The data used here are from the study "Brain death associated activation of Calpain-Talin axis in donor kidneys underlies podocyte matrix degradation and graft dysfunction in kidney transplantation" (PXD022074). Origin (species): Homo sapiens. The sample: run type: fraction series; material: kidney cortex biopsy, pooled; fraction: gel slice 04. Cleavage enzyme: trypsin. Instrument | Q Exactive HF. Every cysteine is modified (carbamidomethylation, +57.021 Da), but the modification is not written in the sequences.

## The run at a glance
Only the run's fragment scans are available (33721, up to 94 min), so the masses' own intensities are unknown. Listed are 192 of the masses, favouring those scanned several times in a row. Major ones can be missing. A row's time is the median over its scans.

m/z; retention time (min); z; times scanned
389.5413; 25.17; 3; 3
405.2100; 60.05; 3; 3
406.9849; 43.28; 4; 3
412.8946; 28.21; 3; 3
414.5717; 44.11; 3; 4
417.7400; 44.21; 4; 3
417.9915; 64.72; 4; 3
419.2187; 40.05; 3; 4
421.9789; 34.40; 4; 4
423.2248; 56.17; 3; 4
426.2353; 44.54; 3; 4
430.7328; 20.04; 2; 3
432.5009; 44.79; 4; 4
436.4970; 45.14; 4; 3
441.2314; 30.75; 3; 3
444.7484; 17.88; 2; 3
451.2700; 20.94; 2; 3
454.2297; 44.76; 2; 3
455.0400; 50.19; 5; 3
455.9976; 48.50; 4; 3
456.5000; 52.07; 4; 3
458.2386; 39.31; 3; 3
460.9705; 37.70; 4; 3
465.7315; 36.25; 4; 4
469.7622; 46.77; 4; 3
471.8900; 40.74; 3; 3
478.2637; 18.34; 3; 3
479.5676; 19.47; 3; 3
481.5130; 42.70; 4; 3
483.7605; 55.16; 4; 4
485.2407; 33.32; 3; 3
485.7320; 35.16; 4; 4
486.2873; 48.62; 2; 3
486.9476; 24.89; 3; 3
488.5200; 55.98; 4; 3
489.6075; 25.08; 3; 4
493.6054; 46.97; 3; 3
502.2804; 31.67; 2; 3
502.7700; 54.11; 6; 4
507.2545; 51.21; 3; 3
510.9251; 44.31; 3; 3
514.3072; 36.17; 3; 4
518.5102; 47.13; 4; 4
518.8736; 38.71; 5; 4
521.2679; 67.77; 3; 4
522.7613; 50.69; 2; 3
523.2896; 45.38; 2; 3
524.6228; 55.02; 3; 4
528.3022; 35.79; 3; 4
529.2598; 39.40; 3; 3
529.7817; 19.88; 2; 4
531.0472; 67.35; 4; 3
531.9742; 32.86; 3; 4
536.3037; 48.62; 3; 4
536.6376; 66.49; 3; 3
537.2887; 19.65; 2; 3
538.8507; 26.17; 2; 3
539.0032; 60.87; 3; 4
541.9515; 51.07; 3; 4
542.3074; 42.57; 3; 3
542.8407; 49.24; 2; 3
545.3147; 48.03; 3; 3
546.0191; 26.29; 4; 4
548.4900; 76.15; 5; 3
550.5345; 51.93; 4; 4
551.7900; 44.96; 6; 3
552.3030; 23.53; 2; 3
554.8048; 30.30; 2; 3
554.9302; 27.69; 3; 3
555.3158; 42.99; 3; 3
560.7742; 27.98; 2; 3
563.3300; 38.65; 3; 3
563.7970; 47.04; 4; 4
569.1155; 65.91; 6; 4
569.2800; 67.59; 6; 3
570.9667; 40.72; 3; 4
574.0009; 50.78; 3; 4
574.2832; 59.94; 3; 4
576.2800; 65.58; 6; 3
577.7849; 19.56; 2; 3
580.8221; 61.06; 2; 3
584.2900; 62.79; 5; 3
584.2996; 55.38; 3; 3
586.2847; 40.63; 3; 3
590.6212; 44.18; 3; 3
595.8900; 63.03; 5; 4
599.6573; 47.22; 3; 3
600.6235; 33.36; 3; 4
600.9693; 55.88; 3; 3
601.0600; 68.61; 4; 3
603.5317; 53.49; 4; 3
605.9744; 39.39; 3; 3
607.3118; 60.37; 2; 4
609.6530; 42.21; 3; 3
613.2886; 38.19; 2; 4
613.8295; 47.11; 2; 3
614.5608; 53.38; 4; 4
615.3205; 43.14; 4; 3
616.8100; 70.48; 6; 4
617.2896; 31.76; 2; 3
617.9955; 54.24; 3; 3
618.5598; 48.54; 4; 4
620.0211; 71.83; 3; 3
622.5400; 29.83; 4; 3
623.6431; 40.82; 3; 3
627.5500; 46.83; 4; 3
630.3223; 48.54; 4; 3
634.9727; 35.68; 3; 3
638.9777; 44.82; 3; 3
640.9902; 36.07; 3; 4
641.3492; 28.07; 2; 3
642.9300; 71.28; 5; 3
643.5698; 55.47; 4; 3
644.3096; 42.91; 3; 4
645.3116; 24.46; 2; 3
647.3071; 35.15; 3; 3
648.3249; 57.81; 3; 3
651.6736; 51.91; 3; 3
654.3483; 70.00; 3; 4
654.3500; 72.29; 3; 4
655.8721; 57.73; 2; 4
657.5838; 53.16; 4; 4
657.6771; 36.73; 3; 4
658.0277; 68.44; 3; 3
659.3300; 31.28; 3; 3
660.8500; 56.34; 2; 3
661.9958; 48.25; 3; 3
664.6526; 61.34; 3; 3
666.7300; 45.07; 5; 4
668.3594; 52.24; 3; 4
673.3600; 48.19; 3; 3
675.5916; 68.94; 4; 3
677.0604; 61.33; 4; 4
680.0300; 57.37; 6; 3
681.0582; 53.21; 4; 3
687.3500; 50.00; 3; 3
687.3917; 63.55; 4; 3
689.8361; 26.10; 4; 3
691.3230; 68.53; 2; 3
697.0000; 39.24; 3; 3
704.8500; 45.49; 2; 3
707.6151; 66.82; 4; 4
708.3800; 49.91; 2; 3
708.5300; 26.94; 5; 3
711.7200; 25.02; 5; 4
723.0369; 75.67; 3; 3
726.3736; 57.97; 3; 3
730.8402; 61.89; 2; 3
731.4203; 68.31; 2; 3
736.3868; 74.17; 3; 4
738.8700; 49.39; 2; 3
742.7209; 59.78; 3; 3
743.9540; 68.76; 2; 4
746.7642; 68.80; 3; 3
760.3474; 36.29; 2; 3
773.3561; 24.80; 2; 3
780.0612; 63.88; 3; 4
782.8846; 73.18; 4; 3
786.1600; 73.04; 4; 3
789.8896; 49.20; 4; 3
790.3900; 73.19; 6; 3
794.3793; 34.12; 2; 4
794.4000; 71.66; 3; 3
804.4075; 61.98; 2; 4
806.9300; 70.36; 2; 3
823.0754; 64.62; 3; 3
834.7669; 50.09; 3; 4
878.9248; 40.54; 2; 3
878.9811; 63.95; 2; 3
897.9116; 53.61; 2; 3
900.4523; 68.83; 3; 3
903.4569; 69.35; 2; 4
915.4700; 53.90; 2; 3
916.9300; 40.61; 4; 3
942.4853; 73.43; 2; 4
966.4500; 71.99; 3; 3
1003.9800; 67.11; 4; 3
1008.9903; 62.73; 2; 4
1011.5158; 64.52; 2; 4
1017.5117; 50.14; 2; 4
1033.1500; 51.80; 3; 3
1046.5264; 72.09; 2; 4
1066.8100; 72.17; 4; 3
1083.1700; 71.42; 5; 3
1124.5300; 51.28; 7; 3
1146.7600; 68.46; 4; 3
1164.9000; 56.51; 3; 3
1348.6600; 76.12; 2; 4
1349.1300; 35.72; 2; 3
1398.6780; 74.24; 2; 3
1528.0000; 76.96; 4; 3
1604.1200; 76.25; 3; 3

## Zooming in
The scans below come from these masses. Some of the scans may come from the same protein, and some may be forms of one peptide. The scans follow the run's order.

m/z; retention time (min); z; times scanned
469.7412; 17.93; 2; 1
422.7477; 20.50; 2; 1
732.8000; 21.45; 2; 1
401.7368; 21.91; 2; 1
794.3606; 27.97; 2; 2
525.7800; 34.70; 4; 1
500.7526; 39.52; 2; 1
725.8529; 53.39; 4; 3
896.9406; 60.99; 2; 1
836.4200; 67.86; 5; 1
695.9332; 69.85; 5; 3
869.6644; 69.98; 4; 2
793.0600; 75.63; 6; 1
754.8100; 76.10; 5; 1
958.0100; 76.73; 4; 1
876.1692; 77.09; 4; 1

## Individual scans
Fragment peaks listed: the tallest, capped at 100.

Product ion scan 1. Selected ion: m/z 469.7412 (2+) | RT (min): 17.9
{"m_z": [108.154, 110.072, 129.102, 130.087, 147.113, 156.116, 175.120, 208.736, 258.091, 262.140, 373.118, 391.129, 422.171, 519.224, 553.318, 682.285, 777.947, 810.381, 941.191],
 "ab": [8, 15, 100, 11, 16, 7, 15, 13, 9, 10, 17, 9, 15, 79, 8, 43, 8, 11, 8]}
Possible sequences:
1. KKYPCDK | very strong
Protein: Desmoplakin (DSP, P15924)
Assignments:
129.102 → y1-H2O+
130.087 → y1-NH3+
147.113 → y1+
258.091 → int. PC
262.140 → y2+
373.118 → int. PCD
422.171 → y3+
519.224 → y4+
682.285 → y5+
810.381 → y6+

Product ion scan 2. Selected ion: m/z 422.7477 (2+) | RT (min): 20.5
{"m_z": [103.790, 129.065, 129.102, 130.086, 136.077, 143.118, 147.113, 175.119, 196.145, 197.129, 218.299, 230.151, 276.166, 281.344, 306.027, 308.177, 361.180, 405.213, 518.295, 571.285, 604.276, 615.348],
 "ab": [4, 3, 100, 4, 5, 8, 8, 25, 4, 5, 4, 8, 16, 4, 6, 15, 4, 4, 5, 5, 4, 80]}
Possible sequences:
1. TKPLETR | very strong
Protein: 3-ketodihydrosphingosine reductase (KDSR, Q06136)
Assignments:
175.119 → y1+
230.151 → b2+
276.166 → y2+
308.177 → y5++
405.213 → y3+
518.295 → y4+
615.348 → y5+

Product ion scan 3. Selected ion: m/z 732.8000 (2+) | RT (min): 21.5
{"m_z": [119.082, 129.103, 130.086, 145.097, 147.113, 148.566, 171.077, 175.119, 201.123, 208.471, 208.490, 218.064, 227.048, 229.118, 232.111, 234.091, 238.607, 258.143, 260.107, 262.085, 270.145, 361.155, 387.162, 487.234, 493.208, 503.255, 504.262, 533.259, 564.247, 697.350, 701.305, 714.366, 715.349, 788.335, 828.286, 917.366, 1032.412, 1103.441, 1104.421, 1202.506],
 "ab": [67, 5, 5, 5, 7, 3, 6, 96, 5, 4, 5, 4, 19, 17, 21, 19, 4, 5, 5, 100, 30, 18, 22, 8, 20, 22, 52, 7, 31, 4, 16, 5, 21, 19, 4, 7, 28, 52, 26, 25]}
Possible sequences:
1. TCVADESHAGCEK isolated at M+1 | strong
2. LSCSPQDEDEER | very weak
More than one peptide fits the precursor and some of the fragments.
Protein: Albumin (ALB, P02769, Bos taurus), a common contaminant
Assignments under the best match:
129.103 → y1-H2O+
130.086 → y1-NH3+
147.113 → y1+
232.111 → int. CV-CO
234.091 → a2+
258.143 → y2-H2O+
260.107 → int. CV
262.085 → b2+
361.155 → b3+
493.208 → y4+
564.247 → y5+
701.305 → y6+
788.335 → y7+
917.366 → y8+
1032.412 → y9+
1103.441 → y10+
1202.506 → y11+

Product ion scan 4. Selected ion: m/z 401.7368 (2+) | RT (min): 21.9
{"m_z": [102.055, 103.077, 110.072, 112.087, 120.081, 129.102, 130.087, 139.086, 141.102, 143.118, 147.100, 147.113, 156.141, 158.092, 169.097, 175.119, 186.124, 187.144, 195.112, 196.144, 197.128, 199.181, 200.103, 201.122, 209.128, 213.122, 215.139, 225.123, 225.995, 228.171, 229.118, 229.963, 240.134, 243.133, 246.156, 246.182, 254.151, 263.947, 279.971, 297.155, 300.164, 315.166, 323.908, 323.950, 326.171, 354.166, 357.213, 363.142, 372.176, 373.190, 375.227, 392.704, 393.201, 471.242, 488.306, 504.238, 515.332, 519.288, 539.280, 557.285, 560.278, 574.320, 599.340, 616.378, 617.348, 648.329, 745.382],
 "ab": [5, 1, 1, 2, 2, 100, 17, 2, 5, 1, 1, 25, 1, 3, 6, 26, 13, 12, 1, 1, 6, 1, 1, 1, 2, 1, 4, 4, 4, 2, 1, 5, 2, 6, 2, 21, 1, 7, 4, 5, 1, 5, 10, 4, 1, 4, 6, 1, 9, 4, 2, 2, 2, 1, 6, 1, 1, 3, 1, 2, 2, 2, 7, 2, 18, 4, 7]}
Possible sequences:
1. GKELEVK | very strong
Protein: Laminin subunit gamma-1 (LAMC1, P11047) (or a close relative)
Assignments:
102.055 → E immonium
129.102 → y1-H2O+
130.087 → y1-NH3+
147.113 → y1+
169.097 → b2-NH3+
186.124 → b2+
228.171 → y2-H2O+
246.182 → y2+
297.155 → b3-H2O+
315.166 → b3+
354.166 → int. ELE-H2O
357.213 → y3-H2O+
372.176 → int. ELE
375.227 → y3+
471.242 → int. ELEV
488.306 → y4+
539.280 → b5-H2O+
557.285 → b5+
599.340 → y5-H2O+
617.348 → y5+

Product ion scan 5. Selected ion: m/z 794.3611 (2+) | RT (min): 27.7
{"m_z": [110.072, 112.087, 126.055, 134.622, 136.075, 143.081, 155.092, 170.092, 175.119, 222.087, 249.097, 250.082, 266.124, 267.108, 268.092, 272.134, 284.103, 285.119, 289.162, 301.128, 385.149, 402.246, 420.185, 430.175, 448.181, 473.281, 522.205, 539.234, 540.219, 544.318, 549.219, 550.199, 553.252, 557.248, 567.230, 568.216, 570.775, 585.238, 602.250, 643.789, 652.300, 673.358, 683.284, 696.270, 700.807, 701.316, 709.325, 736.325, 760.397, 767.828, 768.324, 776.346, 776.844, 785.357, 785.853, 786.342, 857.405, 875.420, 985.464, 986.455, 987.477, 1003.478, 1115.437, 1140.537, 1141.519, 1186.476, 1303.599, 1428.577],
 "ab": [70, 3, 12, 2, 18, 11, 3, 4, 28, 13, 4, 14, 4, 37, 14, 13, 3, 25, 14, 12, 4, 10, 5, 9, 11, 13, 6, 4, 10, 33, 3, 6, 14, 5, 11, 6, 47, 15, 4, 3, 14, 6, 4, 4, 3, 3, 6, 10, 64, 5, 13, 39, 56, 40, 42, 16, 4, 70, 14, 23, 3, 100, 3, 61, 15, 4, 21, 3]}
Possible sequences:
1. (ac)-QNYHQDSEAAINR | weak
Protein: Ferritin heavy chain (FTH1, P02794), if the peptide is right
Assignments:
110.072 → H immonium
112.087 → R-NH3 immonium
136.075 → Y immonium
143.081 → a1+
175.119 → y1+
266.124 → int. HQ
267.108 → b2-H2O+
268.092 → b2-NH3+
272.134 → y2-NH3+
285.119 → b2+
289.162 → y2+
301.128 → int. YH
402.246 → y3+
420.185 → a3+
430.175 → b3-H2O+
448.181 → b3+
473.281 → y4+
544.318 → y5+
549.219 → b9-H2O++
557.248 → a4+
567.230 → b4-H2O+
568.216 → b4-NH3+
570.775 → y10++
585.238 → b4+
643.789 → y11-NH3++
652.300 → y11++
673.358 → y6+
696.270 → b5-NH3+
700.807 → y12-NH3++
709.325 → y12++
760.397 → y7+
785.357 → prec-H2O++
785.853 → prec-NH3++
857.405 → y8-H2O+
875.420 → y8+
985.464 → y9-H2O+
986.455 → y9-NH3+
1003.478 → y9+
1115.437 → b9+
1140.537 → y10+
1186.476 → b10+
1303.599 → y11+

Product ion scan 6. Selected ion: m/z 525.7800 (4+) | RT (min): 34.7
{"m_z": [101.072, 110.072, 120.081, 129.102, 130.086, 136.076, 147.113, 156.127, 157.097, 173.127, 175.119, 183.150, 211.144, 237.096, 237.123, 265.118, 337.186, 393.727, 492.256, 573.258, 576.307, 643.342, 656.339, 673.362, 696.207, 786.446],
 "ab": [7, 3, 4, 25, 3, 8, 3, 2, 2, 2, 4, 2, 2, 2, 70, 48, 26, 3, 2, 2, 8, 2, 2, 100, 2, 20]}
Possible sequences:
1. LVSDTIGQRVDEIDAAIQR isolated at M+1 | weak
2. LVSDTIGQ(deam)RVDEIDAAIQR | very weak
Deamidation and a 13C precursor both add about 1 Da.
Protein: Microtubule-actin cross-linking factor 1, isoforms 1/2/3/4/5 (MACF1, Q9UPN3), if the peptide is right
Assignments under the best match:
101.072 → Q immonium
175.119 → y1+
337.186 → y6++
393.727 → y7++
643.342 → y11++
656.339 → y6-NH3+
673.362 → y6+
786.446 → y7+

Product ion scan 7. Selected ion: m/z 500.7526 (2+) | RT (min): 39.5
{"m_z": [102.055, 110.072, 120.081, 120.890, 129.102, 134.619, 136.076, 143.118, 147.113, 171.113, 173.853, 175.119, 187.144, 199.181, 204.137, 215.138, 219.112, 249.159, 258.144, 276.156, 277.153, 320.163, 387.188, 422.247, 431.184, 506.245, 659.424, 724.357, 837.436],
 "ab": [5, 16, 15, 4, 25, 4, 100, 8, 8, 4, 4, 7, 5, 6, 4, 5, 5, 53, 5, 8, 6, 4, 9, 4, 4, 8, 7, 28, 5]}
Possible sequences:
1. YLAFTEEK | very strong
Protein: AT-rich interactive domain-containing protein 1A (ARID1A, O14497)
Assignments:
102.055 → E immonium
120.081 → F immonium
129.102 → y1-H2O+
136.076 → Y immonium
147.113 → y1+
219.112 → int. AF
249.159 → a2+
258.144 → y2-H2O+
276.156 → y2+
277.153 → b2+
320.163 → int. AFT
387.188 → y3-H2O+
506.245 → y4+
724.357 → y6+
837.436 → y7+

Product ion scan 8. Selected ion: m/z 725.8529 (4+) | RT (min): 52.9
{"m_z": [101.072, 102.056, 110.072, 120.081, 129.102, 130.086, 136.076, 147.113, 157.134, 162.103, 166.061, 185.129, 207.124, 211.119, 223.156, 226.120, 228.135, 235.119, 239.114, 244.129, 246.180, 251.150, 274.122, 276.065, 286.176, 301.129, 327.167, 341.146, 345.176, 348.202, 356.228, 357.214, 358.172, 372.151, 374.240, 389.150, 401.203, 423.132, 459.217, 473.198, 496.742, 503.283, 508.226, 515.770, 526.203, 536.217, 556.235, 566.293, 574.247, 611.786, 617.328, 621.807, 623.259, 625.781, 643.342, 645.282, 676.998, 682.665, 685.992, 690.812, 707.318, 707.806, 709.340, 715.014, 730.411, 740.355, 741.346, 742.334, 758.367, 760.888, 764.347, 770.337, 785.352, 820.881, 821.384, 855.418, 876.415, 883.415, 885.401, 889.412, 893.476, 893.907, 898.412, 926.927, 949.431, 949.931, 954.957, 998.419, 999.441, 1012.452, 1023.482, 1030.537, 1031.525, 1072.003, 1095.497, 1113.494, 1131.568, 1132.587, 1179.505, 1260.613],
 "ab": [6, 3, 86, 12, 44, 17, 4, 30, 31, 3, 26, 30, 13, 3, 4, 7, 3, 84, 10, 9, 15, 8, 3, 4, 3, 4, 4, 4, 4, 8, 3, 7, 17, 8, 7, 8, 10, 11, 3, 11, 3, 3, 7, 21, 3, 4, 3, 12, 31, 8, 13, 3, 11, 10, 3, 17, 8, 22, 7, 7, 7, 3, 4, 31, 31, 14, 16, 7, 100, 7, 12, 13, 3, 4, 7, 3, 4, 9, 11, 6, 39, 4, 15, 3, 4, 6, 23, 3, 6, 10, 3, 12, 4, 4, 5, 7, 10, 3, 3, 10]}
Possible sequences:
1. LATDKNDPHLCDFIETHYLNEQVK | very strong
Protein: Ferritin heavy chain (FTH1, P02794)
Assignments:
101.072 → Q immonium
102.056 → E immonium
110.072 → H immonium
120.081 → F immonium
129.102 → y1-H2O+
130.086 → y1-NH3+
136.076 → Y immonium
147.113 → y1+
157.134 → a2+
185.129 → b2+
207.124 → int. PH-CO
211.119 → int. TH-CO
223.156 → int. HL-CO
228.135 → int. LN
235.119 → int. PH
239.114 → int. TH
244.129 → int. DK
246.180 → y2+
251.150 → int. HL
274.122 → int. LC
276.065 → int. CD
286.176 → b3+
301.129 → int. HY
327.167 → int. TDK-H2O
345.176 → int. TDK
348.202 → int. PHL
356.228 → y3-H2O+
357.214 → y3-NH3+
358.172 → int. DKN
372.151 → int. NEQ
374.240 → y3+
389.150 → int. LCD
401.203 → b4+
423.132 → int. CDF
459.217 → int. TDKN
473.198 → int. DKND
496.742 → b9++
503.283 → y4+
515.770 → y8++
536.217 → int. LCDF
566.293 → y9++
617.328 → y5+
621.807 → y10-H2O++
623.259 → int. PHLCD
643.342 → b6+
682.665 → y16+++
690.812 → b12++
715.014 → y17+++
730.411 → y6+
740.355 → b7-H2O+
741.346 → b7-NH3+
758.367 → b7+
760.888 → y12++
764.347 → b13++
820.881 → b14++
821.384 → b14++ isotope
855.418 → b8+
876.415 → b15-H2O++
885.401 → b15++
889.412 → y14-H2O++
893.476 → y7+
898.412 → y14++
926.927 → b16-H2O++
954.957 → y15++
1023.482 → y16++
1030.537 → y8+
1072.003 → y17++
1131.568 → y9+
1260.613 → y10+

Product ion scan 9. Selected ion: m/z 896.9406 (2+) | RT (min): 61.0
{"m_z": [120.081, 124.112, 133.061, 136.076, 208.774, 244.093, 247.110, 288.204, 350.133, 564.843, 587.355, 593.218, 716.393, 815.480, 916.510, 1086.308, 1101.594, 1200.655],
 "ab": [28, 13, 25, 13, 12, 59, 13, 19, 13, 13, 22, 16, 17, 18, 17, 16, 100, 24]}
Possible sequences:
1. DQSDFVGQTVELGELR | strong
Protein: Cyclin-G-associated kinase (GAK, O14976)
Assignments:
120.081 → F immonium
244.093 → b2+
288.204 → y2+
350.133 → int. SDF
587.355 → y5+
593.218 → b5+
716.393 → y6+
916.510 → y8+
1101.594 → y10+
1200.655 → y11+

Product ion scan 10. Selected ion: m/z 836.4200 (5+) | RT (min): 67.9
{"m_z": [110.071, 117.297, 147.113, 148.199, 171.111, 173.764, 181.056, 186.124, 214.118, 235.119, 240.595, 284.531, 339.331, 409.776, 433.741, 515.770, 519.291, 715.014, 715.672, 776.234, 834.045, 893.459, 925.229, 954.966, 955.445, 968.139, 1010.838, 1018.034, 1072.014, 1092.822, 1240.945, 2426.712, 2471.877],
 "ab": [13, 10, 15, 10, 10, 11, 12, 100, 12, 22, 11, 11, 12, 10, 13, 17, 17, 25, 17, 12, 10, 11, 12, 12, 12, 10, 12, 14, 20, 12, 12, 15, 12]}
Possible sequences:
1. NVN(deam)QSLLELHKLATDKNDPHLCDFIETHYLNEQVK isolated at M+1 | very weak
2. NVNQSLLELHKLATDKN(deam)DPHLCDFIETHYLNEQVK isolated at M+1 | very weak
3. NVNQSLLELHKLATDKNDPHLCDFIETHYLNEQVK isolated at M+2 | very weak
4. NVNQ(deam)SLLELHKLATDKNDPHLCDFIETHYLNEQVK isolated at M+1 | very weak
Deamidation and a 13C precursor both add about 1 Da.
Protein: Ferritin heavy chain (FTH1, P02794), if the peptide is right
Assignments under the best match:
110.071 → H immonium
147.113 → y1+
186.124 → a2+
214.118 → b2+
235.119 → int. PH
515.770 → y8++
715.014 → y17+++
893.459 → y7+
954.966 → y15++
1018.034 → b18++
1072.014 → y17++
1240.945 → y31+++

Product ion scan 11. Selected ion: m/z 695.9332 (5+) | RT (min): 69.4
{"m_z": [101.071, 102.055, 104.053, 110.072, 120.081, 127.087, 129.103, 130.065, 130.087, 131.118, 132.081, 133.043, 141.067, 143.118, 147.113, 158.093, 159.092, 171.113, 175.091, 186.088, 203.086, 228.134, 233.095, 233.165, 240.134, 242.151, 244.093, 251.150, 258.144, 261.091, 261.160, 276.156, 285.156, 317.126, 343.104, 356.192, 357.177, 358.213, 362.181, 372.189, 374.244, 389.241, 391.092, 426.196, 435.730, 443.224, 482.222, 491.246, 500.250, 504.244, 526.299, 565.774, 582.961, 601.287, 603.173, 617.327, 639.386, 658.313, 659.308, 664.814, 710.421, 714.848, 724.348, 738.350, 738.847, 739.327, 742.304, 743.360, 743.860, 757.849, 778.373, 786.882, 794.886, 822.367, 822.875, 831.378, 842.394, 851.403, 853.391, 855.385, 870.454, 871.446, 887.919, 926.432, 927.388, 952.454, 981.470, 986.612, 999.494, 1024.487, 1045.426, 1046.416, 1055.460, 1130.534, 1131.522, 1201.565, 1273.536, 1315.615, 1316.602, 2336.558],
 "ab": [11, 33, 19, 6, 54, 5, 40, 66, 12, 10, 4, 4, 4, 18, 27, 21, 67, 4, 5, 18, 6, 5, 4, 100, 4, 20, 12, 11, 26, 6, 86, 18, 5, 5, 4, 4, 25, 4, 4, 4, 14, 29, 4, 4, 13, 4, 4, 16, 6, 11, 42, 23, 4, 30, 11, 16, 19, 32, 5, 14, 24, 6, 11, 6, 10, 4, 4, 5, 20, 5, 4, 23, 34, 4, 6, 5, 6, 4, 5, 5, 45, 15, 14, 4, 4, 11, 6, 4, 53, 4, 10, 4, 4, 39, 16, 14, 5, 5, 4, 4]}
Possible sequences:
1. IFLQDIKKPDCDDWESGLNAMECALHLEK | very strong
Protein: Ferritin heavy chain (FTH1, P02794)
Assignments:
101.071 → Q immonium
102.055 → E immonium
104.053 → M immonium
110.072 → H immonium
120.081 → F immonium
129.103 → y1-H2O+
130.087 → y1-NH3+
133.043 → C(cam) immonium
143.118 → int. GL-CO
147.113 → y1+
158.093 → int. NA-CO
159.092 → W immonium
171.113 → int. GL
175.091 → int. AM-CO
186.088 → int. NA
203.086 → int. AM
228.134 → int. LN
233.095 → int. ME-CO
233.165 → a2+
242.151 → int. LQ
244.093 → int. QD
251.150 → int. LH
258.144 → y2-H2O+
261.091 → int. ME
261.160 → b2+
276.156 → y2+
285.156 → int. GLN
317.126 → int. NAM
356.192 → int. GLNA
357.177 → int. LQD
372.189 → int. SGLN
374.244 → b3+
389.241 → y3+
391.092 → int. DCD
435.730 → y7++
482.222 → int. CALH
491.246 → y8-H2O++
500.250 → y8++
504.244 → int. FLQD
526.299 → y4+
565.774 → y9++
601.287 → y10++
603.173 → int. PDCDD
617.327 → b5+
639.386 → y5+
658.313 → y11++
710.421 → y6+
714.848 → y12++
743.360 → y13++
778.373 → y14-NH3++
786.882 → y14++
794.886 → b13++
842.394 → y15-H2O++
851.403 → y15++
870.454 → y7+
887.919 → b14++
952.454 → b15++
981.470 → y8-H2O+
986.612 → b8+
999.494 → y8+
1024.487 → b17++
1130.534 → y9+
1201.565 → y10+
1315.615 → y11+

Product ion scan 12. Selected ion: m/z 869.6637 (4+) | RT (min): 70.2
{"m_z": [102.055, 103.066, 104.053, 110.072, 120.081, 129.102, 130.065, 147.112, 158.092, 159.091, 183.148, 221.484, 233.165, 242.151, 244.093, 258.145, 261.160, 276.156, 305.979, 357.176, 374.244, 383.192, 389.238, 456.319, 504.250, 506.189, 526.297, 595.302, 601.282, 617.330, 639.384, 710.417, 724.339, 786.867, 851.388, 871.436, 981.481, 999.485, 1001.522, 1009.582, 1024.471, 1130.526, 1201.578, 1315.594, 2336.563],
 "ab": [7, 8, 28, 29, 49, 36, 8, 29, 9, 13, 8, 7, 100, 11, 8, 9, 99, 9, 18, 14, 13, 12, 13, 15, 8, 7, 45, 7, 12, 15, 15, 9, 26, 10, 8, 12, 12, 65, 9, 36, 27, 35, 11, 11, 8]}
The same neutral mass as scan 11, at another charge. Recurring here: scan 11's y6+, y8+, y9+, y10+, y10++, y11+, y14++ and y15++.
Possible sequences:
1. IFLQDIKKPDCDDWESGLNAMECALHLEK | very strong
Protein: Ferritin heavy chain (FTH1, P02794)
Assignments:
102.055 → E immonium
104.053 → M immonium
110.072 → H immonium
120.081 → F immonium
129.102 → y1-H2O+
147.112 → y1+
159.091 → W immonium
233.165 → a2+
242.151 → int. LQ
244.093 → int. QD
258.145 → y2-H2O+
261.160 → b2+
276.156 → y2+
357.176 → int. LQD
374.244 → b3+
389.238 → y3+
526.297 → y4+
601.282 → y10++
617.330 → b5+
639.384 → y5+
710.417 → y6+
786.867 → y14++
851.388 → y15++
981.481 → y8-H2O+
999.485 → y8+
1024.471 → b17++
1130.526 → y9+
1201.578 → y10+
1315.594 → y11+

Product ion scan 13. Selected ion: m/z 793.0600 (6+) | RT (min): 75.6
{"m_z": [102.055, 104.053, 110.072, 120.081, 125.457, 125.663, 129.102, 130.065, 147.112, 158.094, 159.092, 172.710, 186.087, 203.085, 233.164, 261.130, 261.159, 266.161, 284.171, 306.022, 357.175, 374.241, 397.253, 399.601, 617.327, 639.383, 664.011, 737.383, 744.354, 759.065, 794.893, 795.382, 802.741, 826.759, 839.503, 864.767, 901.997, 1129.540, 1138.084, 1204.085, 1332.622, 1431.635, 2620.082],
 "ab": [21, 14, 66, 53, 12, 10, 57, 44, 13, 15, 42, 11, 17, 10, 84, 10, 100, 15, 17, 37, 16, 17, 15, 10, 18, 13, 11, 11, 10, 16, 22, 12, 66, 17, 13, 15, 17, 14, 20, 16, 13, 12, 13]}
Possible sequences:
1. IFLQDIKKPDCDDWESGLNAMECALHLEKN(deam)VNQSLLELHK isolated at M+1 | very weak
2. IFLQDIKKPDCDDWESGLNAMECALHLEKNVN(deam)QSLLELHK isolated at M+1 | very weak
3. IFLQDIKKPDCDDWESGLNAMECALHLEKNVNQSLLELHK isolated at M+2 | very weak
4. IFLQDIKKPDCDDWESGLNAMECALHLEKNVNQ(deam)SLLELHK isolated at M+1 | very weak
Deamidation and a 13C precursor both add about 1 Da.
Protein: Ferritin heavy chain (FTH1, P02794), if the peptide is right
Assignments under the best match:
102.055 → E immonium
104.053 → M immonium
110.072 → H immonium
120.081 → F immonium
129.102 → y1-H2O+
147.112 → y1+
158.094 → int. NA-CO
159.092 → W immonium
186.087 → int. NA
203.085 → int. AM
233.164 → a2+
261.159 → b2+
266.161 → y2-H2O+
284.171 → y2+
357.175 → int. LQD
374.241 → b3+
397.253 → y3+
617.327 → b5+
639.383 → y5+
737.383 → b12++
794.893 → b13++
826.759 → y21+++
839.503 → y7+
864.767 → y22+++
901.997 → y15++
1129.540 → b19-NH3++
1204.085 → y20++

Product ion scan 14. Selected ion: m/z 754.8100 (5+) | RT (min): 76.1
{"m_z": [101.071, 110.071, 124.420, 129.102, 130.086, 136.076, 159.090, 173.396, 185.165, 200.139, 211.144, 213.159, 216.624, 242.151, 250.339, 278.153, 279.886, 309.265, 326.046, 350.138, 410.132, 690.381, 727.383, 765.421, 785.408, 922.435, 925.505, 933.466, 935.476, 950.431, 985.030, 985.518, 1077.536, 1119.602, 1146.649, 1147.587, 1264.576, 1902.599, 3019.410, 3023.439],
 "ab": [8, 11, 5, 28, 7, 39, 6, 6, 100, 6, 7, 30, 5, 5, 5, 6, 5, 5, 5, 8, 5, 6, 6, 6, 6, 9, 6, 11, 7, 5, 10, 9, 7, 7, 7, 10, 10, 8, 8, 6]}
Possible sequences:
1. LVADYMAEKLNLDPLITHTLNLDKINEAVELMK isolated at M+2 | weak
2. LVADYMAEKLN(deam)LDPLITHTLNLDKINEAVELMK isolated at M+1 | very weak
Deamidation and a 13C precursor both add about 1 Da.
Protein: Alcohol dehydrogenase 6 (ADH6, P28332), if the peptide is right
Assignments under the best match:
110.071 → H immonium
129.102 → y1-H2O+
130.086 → y1-NH3+
136.076 → Y immonium
185.165 → a2+
211.144 → int. PL
213.159 → b2+
278.153 → y2+
690.381 → y6+
925.505 → y16-H2O++
933.466 → y8+
985.030 → y17++
1146.649 → y20++

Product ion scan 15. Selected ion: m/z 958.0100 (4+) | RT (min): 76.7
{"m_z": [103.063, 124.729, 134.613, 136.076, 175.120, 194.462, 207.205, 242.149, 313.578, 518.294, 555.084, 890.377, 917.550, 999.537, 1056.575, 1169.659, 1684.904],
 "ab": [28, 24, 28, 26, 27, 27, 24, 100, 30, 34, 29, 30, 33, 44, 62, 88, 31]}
Possible sequences:
1. AAVYLLDDPLAALDAHVGQHVFNQVIGPGGLLQGTTR isolated at M+2 | very weak
2. AAVYLLDDPLAALDAHVGQHVFN(deam)QVIGPGGLLQGTTR isolated at M+1 | very weak
3. AAVYLLDDPLAALDAHVGQ(deam)HVFNQVIGPGGLLQGTTR isolated at M+1 | very weak
Deamidation and a 13C precursor both add about 1 Da.
Protein: ATP-binding cassette sub-family C member 6 (ABCC6, O95255), if the peptide is right
Assignments under the best match:
136.076 → Y immonium
175.120 → y1+
242.149 → b3+
518.294 → b5+
1056.575 → y11+
1169.659 → y12+

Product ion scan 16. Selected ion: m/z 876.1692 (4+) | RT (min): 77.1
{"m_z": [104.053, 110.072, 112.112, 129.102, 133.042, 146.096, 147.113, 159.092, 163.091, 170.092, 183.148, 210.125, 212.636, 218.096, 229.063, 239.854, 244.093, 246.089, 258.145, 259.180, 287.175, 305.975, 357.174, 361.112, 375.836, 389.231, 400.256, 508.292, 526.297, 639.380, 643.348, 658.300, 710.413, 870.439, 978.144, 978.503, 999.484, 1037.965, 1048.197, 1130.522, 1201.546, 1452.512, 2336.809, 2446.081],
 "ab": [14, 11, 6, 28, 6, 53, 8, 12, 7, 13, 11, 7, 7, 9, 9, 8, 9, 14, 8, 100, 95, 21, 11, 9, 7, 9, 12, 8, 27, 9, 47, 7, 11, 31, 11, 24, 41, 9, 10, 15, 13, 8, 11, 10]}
Possible sequences:
1. (+26)-IFLQDIKKPDCDDWESGLNAMECALHLEK | weak
Protein: Ferritin heavy chain (FTH1, P02794), if the peptide is right
Assignments:
104.053 → M immonium
110.072 → H immonium
112.112 → a1+
129.102 → y1-H2O+
133.042 → C(cam) immonium
147.113 → y1+
159.092 → W immonium
244.093 → int. QD
258.145 → y2-H2O+
259.180 → a2+
287.175 → b2+
357.174 → int. LQD
361.112 → int. ECA
389.231 → y3+
400.256 → b3+
508.292 → y4-H2O+
526.297 → y4+
639.380 → y5+
643.348 → b5+
658.300 → y11++
710.413 → y6+
870.439 → y7+
999.484 → y8+
1130.522 → y9+
1201.546 → y10+

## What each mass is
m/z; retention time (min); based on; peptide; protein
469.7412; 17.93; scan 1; KKYPCDK; DSP
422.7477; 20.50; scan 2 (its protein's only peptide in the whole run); TKPLETR; KDSR (rests on one peptide)
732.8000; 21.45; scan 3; TCVADESHAGCEK isolated at M+1; ALB of Bos taurus, a contaminant
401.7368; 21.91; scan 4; GKELEVK; LAMC1 (or a close relative)
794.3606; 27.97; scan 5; (ac)-QNYHQDSEAAINR (uncertain); FTH1, if the peptide is right
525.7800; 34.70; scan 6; LVSDTIGQRVDEIDAAIQR isolated at M+1 (only a guess); MACF1, if the peptide is right
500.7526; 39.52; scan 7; YLAFTEEK; ARID1A
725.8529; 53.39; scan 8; LATDKNDPHLCDFIETHYLNEQVK; FTH1
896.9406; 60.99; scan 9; DQSDFVGQTVELGELR; GAK
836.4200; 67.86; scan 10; NVN(deam)QSLLELHKLATDKNDPHLCDFIETHYLNEQVK isolated at M+1 (only a guess); FTH1, if the peptide is right
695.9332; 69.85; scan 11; IFLQDIKKPDCDDWESGLNAMECALHLEK; FTH1
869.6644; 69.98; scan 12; IFLQDIKKPDCDDWESGLNAMECALHLEK; FTH1
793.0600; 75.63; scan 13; IFLQDIKKPDCDDWESGLNAMECALHLEKN(deam)VNQSLLELHK isolated at M+1 (only a guess); FTH1, if the peptide is right
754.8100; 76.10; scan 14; LVADYMAEKLNLDPLITHTLNLDKINEAVELMK isolated at M+2 (uncertain); ADH6, if the peptide is right
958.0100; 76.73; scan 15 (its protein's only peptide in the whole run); AAVYLLDDPLAALDAHVGQHVFNQVIGPGGLLQGTTR isolated at M+2 (only a guess); ABCC6, if the peptide is right (rests on one peptide)
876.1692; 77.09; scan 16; (+26)-IFLQDIKKPDCDDWESGLNAMECALHLEK (only a guess); FTH1, if the peptide is right

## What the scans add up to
- Scans 8, 11 and 12: 2 peptides of Ferritin heavy chain (FTH1, P02794). These scans cover residues 81-109 and 121-144 of its 183 residues. Scans 5, 10, 13 and 16 may belong here too.